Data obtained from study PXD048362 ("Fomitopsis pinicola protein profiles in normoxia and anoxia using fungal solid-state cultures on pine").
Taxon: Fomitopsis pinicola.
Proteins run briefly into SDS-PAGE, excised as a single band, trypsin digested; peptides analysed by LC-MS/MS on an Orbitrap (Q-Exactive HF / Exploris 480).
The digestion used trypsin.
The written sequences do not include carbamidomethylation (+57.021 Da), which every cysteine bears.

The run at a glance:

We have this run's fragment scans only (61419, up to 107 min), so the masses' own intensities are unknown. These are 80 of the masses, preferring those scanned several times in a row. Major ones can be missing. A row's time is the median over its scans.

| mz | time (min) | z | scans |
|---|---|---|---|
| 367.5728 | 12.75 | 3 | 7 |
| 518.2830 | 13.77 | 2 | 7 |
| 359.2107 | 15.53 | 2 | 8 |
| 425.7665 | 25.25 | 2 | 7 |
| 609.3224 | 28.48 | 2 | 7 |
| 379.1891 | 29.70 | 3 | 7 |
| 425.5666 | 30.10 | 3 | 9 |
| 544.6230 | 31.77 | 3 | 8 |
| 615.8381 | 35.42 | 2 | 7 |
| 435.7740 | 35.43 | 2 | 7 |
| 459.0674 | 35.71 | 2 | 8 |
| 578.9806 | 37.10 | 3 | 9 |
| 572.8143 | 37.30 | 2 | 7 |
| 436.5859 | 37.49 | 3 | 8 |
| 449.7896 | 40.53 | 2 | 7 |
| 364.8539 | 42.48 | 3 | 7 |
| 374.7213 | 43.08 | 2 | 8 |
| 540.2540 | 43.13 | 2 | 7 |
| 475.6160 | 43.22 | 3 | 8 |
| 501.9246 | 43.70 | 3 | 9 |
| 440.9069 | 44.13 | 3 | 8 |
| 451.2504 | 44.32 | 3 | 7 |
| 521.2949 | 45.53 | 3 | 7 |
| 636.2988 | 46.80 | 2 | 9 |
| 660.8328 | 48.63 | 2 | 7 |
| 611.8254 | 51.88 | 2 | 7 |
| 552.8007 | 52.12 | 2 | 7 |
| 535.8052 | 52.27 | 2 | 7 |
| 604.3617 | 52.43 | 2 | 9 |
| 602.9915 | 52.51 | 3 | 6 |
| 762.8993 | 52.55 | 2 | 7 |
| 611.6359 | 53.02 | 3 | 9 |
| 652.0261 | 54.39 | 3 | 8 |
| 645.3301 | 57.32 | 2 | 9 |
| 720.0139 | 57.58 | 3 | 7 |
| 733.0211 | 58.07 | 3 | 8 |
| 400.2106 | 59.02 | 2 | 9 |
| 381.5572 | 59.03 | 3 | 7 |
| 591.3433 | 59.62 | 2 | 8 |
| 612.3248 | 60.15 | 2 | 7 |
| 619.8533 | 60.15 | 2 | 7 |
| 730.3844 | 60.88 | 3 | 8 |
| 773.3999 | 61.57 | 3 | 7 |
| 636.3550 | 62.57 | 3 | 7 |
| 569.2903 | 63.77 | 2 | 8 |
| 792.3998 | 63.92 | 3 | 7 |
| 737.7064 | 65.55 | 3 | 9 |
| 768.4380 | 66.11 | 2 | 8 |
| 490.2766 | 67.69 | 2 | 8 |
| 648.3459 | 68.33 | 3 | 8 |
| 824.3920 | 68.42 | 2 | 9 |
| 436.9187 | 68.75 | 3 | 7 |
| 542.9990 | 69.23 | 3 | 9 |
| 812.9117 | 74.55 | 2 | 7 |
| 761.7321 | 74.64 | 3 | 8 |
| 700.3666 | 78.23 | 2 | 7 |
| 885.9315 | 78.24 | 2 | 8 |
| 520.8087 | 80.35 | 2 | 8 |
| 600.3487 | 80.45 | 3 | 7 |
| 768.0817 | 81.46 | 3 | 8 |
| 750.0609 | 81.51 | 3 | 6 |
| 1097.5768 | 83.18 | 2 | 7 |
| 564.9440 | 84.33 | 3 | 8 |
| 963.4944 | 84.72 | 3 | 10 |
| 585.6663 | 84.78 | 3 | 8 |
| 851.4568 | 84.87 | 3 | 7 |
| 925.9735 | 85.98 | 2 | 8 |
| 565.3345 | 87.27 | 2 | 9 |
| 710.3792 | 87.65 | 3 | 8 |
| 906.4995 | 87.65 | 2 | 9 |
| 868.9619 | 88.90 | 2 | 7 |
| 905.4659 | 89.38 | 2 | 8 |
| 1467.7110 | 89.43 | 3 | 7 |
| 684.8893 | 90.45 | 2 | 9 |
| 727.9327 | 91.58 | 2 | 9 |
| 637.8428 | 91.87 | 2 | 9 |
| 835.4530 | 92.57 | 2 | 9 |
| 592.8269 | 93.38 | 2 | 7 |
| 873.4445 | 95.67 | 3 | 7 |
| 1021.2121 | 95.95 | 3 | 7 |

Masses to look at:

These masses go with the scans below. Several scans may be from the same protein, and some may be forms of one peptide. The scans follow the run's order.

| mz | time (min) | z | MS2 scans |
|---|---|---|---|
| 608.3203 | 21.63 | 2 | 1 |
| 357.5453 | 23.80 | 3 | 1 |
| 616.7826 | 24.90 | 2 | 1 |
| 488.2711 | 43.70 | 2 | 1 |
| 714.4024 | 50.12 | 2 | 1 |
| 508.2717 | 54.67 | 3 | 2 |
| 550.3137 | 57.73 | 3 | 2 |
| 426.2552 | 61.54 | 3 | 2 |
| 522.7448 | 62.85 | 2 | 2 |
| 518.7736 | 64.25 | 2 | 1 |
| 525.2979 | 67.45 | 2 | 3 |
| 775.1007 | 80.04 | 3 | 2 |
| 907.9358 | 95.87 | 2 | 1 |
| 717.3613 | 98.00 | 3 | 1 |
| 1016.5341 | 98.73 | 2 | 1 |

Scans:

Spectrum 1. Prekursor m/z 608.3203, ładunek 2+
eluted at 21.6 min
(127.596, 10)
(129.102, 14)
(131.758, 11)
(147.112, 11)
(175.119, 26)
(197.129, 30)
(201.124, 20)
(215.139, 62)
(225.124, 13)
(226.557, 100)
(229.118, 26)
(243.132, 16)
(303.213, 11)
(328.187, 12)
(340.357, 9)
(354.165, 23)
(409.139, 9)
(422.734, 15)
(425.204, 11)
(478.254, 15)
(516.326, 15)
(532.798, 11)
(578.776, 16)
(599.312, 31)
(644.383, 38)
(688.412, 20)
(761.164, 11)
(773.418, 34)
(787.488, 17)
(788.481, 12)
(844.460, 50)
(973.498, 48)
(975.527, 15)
Hits:
* LEEALERAER: 85%
From: Uncharacterized protein (FOMPIDRAFT_93683, S8DL49, Fomitopsis schrenkii)
Matched peaks:
mz,ion
175.119,y1
215.139,a2
225.124,b2-H2O
243.132,b2
354.165,b3-H2O
422.734,y7++
425.204,b4-H2O
478.254,y8-H2O++
599.312,parent-H2O++
773.418,y6
844.460,y7
973.498,y8

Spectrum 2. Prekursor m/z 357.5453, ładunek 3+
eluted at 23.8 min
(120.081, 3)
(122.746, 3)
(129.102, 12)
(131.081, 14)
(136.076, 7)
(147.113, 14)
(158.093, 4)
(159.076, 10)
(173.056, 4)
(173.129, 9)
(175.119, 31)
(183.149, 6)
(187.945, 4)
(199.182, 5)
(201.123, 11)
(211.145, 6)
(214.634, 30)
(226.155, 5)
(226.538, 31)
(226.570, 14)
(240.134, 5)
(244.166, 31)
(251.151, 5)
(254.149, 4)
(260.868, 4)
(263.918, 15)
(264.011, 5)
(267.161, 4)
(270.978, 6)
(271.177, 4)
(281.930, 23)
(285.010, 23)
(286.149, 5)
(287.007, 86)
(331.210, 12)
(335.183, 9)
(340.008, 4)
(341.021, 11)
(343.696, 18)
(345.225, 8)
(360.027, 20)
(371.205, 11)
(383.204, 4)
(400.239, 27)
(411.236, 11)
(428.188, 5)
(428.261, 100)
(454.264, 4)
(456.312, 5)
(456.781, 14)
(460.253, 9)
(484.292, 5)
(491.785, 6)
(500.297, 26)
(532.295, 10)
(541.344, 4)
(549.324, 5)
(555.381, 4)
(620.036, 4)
Hits: no reliable match

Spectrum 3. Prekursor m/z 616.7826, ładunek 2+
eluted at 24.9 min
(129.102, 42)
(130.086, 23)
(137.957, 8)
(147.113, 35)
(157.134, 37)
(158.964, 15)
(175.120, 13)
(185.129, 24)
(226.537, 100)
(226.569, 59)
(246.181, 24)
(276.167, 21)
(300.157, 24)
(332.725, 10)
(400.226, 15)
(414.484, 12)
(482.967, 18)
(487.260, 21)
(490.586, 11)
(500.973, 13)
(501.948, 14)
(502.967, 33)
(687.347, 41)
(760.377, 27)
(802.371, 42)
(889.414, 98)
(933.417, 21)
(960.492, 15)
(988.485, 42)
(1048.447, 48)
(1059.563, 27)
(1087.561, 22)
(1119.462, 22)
Hits:
* LADMDAESGPAR: 99%
From: ABC transporter domain-containing protein (FOMPIDRAFT_1037646, S8DZW0, Fomitopsis schrenkii)
Matched peaks:
mz,ion
157.134,a2
175.120,y1
185.129,b2
300.157,b3
400.226,y4
487.260,y5
687.347,y7
802.371,y8
933.417,y9
1048.447,y10
1119.462,y11
Further peaks fit a co-eluting peptide: RVQFGGDEVVK (2+), giving y1 147.113, y2 246.181, b7 760.377, b8 889.414, b9 988.485, b10 1087.561

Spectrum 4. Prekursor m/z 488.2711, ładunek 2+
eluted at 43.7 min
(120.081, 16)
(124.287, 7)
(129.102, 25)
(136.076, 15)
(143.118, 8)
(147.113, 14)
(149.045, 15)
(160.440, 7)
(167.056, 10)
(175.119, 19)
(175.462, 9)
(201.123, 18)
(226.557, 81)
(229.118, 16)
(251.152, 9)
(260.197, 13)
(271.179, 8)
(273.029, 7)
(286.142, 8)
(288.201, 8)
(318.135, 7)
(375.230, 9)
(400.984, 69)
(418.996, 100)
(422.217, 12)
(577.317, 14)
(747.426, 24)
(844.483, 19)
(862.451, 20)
Hits:
* LDGLTTDLK: 99%
From: MFS general substrate transporter (DAEQUDRAFT_707700, A0A165RMT2, Daedalea quercina)
Matched peaks:
mz,ion
129.102,y1-H2O
147.113,y1
201.123,a2
229.118,b2
260.197,y2
286.142,b3
375.230,y3
577.317,y5
747.426,y7
862.451,y8

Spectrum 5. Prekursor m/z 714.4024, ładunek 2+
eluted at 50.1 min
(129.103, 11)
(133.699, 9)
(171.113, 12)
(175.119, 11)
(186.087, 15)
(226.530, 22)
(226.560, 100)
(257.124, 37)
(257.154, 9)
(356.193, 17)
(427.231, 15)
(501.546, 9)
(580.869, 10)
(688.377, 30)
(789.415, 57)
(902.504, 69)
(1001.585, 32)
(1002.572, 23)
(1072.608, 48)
Hits:
* AGQVAVITGAASGIGR: 90%
From: NAD-binding protein (FOMPIDRAFT_161313, S8E5A6, Fomitopsis schrenkii)
Matched peaks:
mz,ion
171.113,internal VA
175.119,y1
186.087,internal GQ
257.124,b3
356.193,b4
427.231,b5
688.377,y8
789.415,y9
902.504,y10
1001.585,y11
1072.608,y12

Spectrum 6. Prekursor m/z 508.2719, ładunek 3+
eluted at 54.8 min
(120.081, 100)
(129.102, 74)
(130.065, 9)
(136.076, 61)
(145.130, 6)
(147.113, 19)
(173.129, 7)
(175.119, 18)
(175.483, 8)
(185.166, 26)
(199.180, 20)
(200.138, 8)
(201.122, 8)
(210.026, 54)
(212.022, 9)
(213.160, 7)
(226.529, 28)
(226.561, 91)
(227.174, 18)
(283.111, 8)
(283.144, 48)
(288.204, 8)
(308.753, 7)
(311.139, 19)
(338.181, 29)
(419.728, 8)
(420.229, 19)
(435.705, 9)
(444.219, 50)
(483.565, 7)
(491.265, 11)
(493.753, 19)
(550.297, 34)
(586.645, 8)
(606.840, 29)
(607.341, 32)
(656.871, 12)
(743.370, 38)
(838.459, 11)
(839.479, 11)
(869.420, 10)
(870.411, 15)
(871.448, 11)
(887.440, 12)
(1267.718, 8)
Hits:
* FYILVPDNETRR: 99%
From: NAD-binding protein (FOMPIDRAFT_161313, S8E5A6, Fomitopsis schrenkii)
Matched peaks:
mz,ion
120.081,immonium F
136.076,immonium Y
175.119,y1
185.166,internal LV-CO
199.180,internal IL-CO
213.160,internal LV
227.174,internal IL
283.144,a2
311.139,b2
338.181,y5++
435.705,y7-NH3++
444.219,y7++
493.753,y8++
550.297,y9++
606.840,y10++
607.341,y10++ 13C
869.420,y7-H2O
870.411,y7-NH3
887.440,y7

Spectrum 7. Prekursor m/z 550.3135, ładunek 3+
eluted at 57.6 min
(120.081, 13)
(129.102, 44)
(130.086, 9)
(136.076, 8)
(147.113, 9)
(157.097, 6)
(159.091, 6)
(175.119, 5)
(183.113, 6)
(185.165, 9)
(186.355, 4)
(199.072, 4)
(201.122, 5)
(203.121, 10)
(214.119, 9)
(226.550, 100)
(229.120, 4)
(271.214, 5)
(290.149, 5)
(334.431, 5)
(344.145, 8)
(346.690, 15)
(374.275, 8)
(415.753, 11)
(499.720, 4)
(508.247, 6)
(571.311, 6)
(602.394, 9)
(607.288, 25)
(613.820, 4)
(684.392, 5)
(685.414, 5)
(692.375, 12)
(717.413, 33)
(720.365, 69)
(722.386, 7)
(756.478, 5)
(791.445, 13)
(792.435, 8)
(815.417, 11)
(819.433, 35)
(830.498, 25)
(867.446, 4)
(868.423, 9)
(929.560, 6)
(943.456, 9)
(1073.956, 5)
Hits:
* TDRYALVLDDLKVK: 99%
From: Putative peroxiredoxin (FOMPIDRAFT_1169842, S8DNX1, Fomitopsis schrenkii)
Matched peaks:
mz,ion
129.102,y1-H2O
130.086,y1-NH3
136.076,immonium Y
147.113,y1
199.072,b2-H2O
201.122,internal LD-CO
229.120,internal LD
344.145,internal LDD
374.275,y3
415.753,y7++
602.394,y5
607.288,b5
692.375,a6
717.413,y6
720.365,b6
791.445,a7
819.433,b7
830.498,y7
929.560,y8

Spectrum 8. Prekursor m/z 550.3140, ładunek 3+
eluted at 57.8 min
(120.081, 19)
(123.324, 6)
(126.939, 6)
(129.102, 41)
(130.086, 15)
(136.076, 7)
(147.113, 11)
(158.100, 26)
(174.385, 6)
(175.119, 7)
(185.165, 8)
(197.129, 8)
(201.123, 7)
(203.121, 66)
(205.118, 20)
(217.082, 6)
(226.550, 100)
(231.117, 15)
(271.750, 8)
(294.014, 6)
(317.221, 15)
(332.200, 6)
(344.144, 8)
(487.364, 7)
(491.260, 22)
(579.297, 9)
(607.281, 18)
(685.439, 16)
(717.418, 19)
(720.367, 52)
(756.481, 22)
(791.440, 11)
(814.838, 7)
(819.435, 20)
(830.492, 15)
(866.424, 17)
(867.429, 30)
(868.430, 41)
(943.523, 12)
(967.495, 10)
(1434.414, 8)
Same precursor as scan 7 and at about the same time. The peaks in common include scan 7's b5, b6, b7, y1, y6 and y7.
Hits:
* TDRYALVLDDLKVK: 99%
From: Putative peroxiredoxin (FOMPIDRAFT_1169842, S8DNX1, Fomitopsis schrenkii)
Matched peaks:
mz,ion
129.102,y1-H2O
130.086,y1-NH3
136.076,immonium Y
147.113,y1
217.082,b2
344.144,internal LDD
487.364,y4
607.281,b5
717.418,y6
720.367,b6
791.440,a7
819.435,b7
830.492,y7

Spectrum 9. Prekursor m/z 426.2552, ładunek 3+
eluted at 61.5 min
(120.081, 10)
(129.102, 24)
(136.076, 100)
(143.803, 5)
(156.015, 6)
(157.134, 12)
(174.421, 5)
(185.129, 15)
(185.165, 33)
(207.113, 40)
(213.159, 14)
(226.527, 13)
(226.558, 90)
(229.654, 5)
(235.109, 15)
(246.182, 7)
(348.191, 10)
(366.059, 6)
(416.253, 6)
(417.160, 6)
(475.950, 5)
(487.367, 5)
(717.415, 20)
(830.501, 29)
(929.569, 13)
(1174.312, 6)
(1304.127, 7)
Against scan 7, this peptide measures about 372.17 Da lighter. Shared peaks include scan 7's y6, y7 and y8. Shifted by that mass: that scan's b5 to 235.109 (b2 here), b6 to 348.191 (b3 here).
Hits:
* YALVLDDLKVK: 99%
From: Putative peroxiredoxin (FOMPIDRAFT_1169842, S8DNX1, Fomitopsis schrenkii)
Matched peaks:
mz,ion
129.102,y1-H2O
136.076,immonium Y
157.134,internal AL-CO
185.129,internal AL
185.165,internal LV-CO
207.113,a2
213.159,internal LV
235.109,b2
246.182,y2
348.191,b3
487.367,y4
717.415,y6
830.501,y7
929.569,y8

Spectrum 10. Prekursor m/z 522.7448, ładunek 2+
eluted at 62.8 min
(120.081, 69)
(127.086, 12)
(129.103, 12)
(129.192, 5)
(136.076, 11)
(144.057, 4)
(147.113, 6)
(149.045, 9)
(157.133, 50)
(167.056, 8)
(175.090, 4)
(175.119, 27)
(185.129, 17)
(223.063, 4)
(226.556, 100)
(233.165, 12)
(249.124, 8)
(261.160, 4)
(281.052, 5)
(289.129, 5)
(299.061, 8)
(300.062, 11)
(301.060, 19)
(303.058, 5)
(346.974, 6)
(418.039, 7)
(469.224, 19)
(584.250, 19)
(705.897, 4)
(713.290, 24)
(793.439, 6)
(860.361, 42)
Hits:
* ALFEDYMR: 99%
From: NAD-binding protein (FOMPIDRAFT_161313, S8E5A6, Fomitopsis schrenkii)
Matched peaks:
mz,ion
120.081,immonium F
136.076,immonium Y
157.133,a2
175.119,y1
185.129,b2
233.165,internal LF-CO
261.160,internal LF
469.224,y3
584.250,y4
713.290,y5
860.361,y6

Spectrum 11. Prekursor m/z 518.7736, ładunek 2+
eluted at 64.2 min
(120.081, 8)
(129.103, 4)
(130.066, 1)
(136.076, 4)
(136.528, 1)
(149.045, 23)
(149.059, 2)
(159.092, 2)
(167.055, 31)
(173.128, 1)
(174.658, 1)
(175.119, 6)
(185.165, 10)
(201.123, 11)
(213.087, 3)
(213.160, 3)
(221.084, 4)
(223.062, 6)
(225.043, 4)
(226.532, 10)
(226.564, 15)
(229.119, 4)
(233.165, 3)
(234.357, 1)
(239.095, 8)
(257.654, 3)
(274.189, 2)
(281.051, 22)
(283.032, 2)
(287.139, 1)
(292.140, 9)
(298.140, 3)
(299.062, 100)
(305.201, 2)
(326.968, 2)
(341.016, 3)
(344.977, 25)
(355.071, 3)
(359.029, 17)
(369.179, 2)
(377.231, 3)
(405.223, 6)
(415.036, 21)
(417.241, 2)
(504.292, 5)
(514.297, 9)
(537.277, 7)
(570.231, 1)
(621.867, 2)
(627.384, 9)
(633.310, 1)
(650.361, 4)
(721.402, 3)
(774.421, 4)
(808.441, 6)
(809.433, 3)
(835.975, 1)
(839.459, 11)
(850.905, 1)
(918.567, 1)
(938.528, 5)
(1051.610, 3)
Hits:
* DLSAIGFGTR: 90%
From: Putative peroxiredoxin (FOMPIDRAFT_1169842, S8DNX1, Fomitopsis schrenkii)
Matched peaks:
mz,ion
120.081,immonium F
175.119,y1
201.123,a2
229.119,b2
298.140,b3-H2O
369.179,b4-H2O
537.277,y5
650.361,y6
721.402,y7
808.441,y8
Further peaks fit a co-eluting peptide: VLPGHIVPDIPLER (3+), giving b2 213.160, b5 504.292, y4 514.297, y5 627.384, y7 839.459, y8 938.528, y9 1051.610

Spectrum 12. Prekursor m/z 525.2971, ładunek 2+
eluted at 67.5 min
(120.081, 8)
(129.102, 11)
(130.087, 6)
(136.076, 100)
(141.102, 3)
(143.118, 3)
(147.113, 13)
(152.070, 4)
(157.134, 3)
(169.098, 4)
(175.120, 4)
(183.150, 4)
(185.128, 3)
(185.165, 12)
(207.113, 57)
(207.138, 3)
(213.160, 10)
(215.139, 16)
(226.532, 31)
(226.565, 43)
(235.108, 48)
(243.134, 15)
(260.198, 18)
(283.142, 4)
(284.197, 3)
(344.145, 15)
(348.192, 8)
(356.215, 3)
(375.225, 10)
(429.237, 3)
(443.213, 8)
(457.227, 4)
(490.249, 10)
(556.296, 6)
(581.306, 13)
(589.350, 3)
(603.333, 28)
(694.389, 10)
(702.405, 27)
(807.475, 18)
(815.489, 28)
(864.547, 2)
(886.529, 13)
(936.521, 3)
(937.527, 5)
Compared with scan 9, the neutral mass is about 227.16 Da lighter. Recurring here: that scan's b2 and b3. Moved by the same mass: scan 9's y4 to 260.198 (y2 here), y6 to 490.249 (y4 here), y7 to 603.333 (y5 here), y8 to 702.405 (y6 here).
Hits:
* YALVLDDLK: 99%
From: Putative peroxiredoxin (FOMPIDRAFT_1169842, S8DNX1, Fomitopsis schrenkii)
Matched peaks:
mz,ion
129.102,y1-H2O
130.087,y1-NH3
136.076,immonium Y
147.113,y1
157.134,internal AL-CO
185.128,internal AL
185.165,internal LV-CO
207.113,a2
213.160,internal LV
235.108,b2
260.198,y2
284.197,internal ALV
344.145,internal LDD
348.192,b3
375.225,y3
443.213,internal VLDD
457.227,internal LDDL
490.249,y4
603.333,y5
702.405,y6
815.489,y7
886.529,y8
Further peaks fit a co-eluting peptide: IELLSATFR (2+), giving y1 175.120, b2 243.134, y5 581.306, y6 694.389, y7 807.475, y8 936.521

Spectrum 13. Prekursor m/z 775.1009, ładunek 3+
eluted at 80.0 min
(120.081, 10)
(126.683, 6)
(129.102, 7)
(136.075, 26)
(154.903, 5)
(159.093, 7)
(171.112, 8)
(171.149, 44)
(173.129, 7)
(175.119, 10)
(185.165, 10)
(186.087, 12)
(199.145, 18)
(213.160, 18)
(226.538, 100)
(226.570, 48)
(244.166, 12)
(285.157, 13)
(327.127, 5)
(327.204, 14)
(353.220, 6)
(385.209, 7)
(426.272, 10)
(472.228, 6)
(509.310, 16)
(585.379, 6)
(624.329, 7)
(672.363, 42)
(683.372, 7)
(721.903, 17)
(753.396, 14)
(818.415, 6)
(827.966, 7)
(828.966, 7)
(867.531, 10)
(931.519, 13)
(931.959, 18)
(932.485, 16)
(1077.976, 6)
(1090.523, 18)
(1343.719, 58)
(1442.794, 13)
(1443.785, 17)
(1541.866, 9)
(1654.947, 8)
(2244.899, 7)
Hits:
* VVGEANVLVVPTDVSKLDDVVR: 90%
From: NAD-binding protein (FOMPIDRAFT_161313, S8E5A6, Fomitopsis schrenkii)
Matched peaks:
mz,ion
171.149,a2
175.119,y1
199.145,b2
285.157,internal ANV
327.204,internal NVL
385.209,b4
426.272,internal NVLV
672.363,y12++
721.903,y13++
827.966,y15++
931.519,y8
1343.719,y12
1442.794,y13
1443.785,y13 13C
1541.866,y14
1654.947,y15

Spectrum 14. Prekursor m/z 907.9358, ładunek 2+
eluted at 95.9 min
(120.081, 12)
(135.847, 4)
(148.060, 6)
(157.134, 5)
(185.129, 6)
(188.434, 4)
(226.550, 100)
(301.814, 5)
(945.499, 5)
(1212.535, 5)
Hits:
* ALFEDYMREGLTQLE: 90%
From: NAD-binding protein (FOMPIDRAFT_161313, S8E5A6, Fomitopsis schrenkii)
Matched peaks:
mz,ion
120.081,immonium F
148.060,y1
157.134,a2
185.129,b2
945.499,y8
1212.535,b10

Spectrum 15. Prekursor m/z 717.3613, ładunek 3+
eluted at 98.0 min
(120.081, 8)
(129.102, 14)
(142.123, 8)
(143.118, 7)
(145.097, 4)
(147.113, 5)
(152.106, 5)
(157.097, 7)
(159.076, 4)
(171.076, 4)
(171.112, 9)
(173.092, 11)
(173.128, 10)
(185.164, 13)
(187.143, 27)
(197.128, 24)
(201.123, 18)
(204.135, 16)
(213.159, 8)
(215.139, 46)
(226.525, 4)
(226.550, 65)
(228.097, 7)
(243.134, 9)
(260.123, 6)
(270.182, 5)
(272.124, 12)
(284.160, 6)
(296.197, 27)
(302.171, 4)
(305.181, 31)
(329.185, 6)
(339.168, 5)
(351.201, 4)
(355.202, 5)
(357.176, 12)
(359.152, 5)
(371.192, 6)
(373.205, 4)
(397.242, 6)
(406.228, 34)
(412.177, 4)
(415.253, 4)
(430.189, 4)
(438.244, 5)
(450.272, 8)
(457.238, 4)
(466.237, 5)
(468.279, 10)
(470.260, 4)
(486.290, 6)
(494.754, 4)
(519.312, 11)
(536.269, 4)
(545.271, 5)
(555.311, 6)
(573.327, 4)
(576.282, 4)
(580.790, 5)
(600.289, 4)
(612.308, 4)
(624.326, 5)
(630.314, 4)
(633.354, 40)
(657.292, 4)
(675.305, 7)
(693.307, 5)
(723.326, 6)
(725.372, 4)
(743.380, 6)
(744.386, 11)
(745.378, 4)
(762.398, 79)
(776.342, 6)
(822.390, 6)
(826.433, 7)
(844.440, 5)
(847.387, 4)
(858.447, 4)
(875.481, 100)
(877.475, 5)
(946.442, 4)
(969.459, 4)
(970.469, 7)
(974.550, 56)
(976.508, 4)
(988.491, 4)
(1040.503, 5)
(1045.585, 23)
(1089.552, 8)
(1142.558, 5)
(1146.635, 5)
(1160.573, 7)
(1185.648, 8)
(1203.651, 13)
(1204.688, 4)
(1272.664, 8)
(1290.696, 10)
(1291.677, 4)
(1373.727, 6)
Hits:
* GVDVVAVVAANDAFVM[Oxidation]SGWAR: 90%
From: Putative peroxiredoxin (FOMPIDRAFT_1169842, S8DNX1, Fomitopsis schrenkii)
Matched peaks:
mz,ion
120.081,immonium F
129.102,a2
157.097,b2
272.124,b3
371.192,b4
470.260,b5
576.282,y5
723.326,y6
822.390,y7
969.459,y8
988.491,y19-H2O++
1040.503,y9

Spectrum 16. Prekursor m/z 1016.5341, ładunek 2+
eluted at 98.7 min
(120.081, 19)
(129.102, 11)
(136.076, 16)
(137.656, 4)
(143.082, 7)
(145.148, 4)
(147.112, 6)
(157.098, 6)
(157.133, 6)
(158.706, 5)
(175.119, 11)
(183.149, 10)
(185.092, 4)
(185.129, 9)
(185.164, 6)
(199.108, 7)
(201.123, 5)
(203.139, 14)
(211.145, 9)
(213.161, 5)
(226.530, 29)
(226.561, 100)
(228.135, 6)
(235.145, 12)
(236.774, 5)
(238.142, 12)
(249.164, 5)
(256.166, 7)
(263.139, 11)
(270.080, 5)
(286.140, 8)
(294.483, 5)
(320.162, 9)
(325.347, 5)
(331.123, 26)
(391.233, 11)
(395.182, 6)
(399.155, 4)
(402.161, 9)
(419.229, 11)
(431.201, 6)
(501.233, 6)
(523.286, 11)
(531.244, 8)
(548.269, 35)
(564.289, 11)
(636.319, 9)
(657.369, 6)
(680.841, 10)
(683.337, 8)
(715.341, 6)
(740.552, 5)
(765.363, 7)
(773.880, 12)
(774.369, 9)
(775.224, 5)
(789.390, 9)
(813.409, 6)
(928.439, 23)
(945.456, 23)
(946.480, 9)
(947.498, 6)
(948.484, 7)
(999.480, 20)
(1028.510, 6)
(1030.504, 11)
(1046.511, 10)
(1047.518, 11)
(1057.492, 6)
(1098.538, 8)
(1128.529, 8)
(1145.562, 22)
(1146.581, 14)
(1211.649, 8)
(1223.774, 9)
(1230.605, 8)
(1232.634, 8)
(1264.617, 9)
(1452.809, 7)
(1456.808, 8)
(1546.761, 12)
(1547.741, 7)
Hits:
* YVGVEPGSGVTVSGADAVLAAL: 99%
From: Putative peroxiredoxin (FOMPIDRAFT_1169842, S8DNX1, Fomitopsis schrenkii)
Matched peaks:
mz,ion
136.076,immonium Y
185.129,y2-H2O
203.139,y2
235.145,a2
256.166,y3-H2O
263.139,b2
286.140,internal GVE
320.162,b3
331.123,internal SGAD
391.233,a4
419.229,b4
548.269,b5
789.390,b8
945.456,b10
1028.510,b11-H2O
1046.511,b11
1047.518,b11 13C
1145.562,b12
1232.634,b13
1546.761,b17

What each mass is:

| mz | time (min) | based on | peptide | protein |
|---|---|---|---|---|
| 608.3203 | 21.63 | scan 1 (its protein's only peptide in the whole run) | LEEALERAER | Uncharacterized protein (S8DL49) (rests on one peptide) |
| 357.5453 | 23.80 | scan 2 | unassigned | - |
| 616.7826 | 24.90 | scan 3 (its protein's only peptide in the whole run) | LADMDAESGPAR | ABC transporter domain-containing protein (S8DZW0) (rests on one peptide) |
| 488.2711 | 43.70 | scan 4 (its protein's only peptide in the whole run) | LDGLTTDLK | MFS general substrate transporter (A0A165RMT2) (rests on one peptide) |
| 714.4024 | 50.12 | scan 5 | AGQVAVITGAASGIGR | NAD-binding protein (S8E5A6) |
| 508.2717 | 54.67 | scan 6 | FYILVPDNETRR | NAD-binding protein (S8E5A6) |
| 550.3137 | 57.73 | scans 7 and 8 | TDRYALVLDDLKVK | Putative peroxiredoxin (S8DNX1) |
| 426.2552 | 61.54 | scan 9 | YALVLDDLKVK | Putative peroxiredoxin (S8DNX1) |
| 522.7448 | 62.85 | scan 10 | ALFEDYMR | NAD-binding protein (S8E5A6) |
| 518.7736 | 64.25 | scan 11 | DLSAIGFGTR | Putative peroxiredoxin (S8DNX1) |
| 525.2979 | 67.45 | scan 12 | YALVLDDLK | Putative peroxiredoxin (S8DNX1) |
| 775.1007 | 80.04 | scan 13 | VVGEANVLVVPTDVSKLDDVVR | NAD-binding protein (S8E5A6) |
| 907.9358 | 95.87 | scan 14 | ALFEDYMREGLTQLE | NAD-binding protein (S8E5A6) |
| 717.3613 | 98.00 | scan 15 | GVDVVAVVAANDAFVM[Oxidation]SGWAR | Putative peroxiredoxin (S8DNX1) |
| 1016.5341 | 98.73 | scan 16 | YVGVEPGSGVTVSGADAVLAAL | Putative peroxiredoxin (S8DNX1) |

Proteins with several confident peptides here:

- Scans 5, 6, 10, 13 and 14: 5 peptides of NAD-binding protein (FOMPIDRAFT_161313, S8E5A6, Fomitopsis schrenkii). These scans cover residues 40-55, 88-109, 265-276 and 306-320 of its 320 residues.
- Scans 7, 8, 9, 11, 12, 15 and 16: 6 peptides of Putative peroxiredoxin (FOMPIDRAFT_1169842, S8DNX1, Fomitopsis schrenkii). These scans cover residues 79-99 and 126-171 of its 171 residues.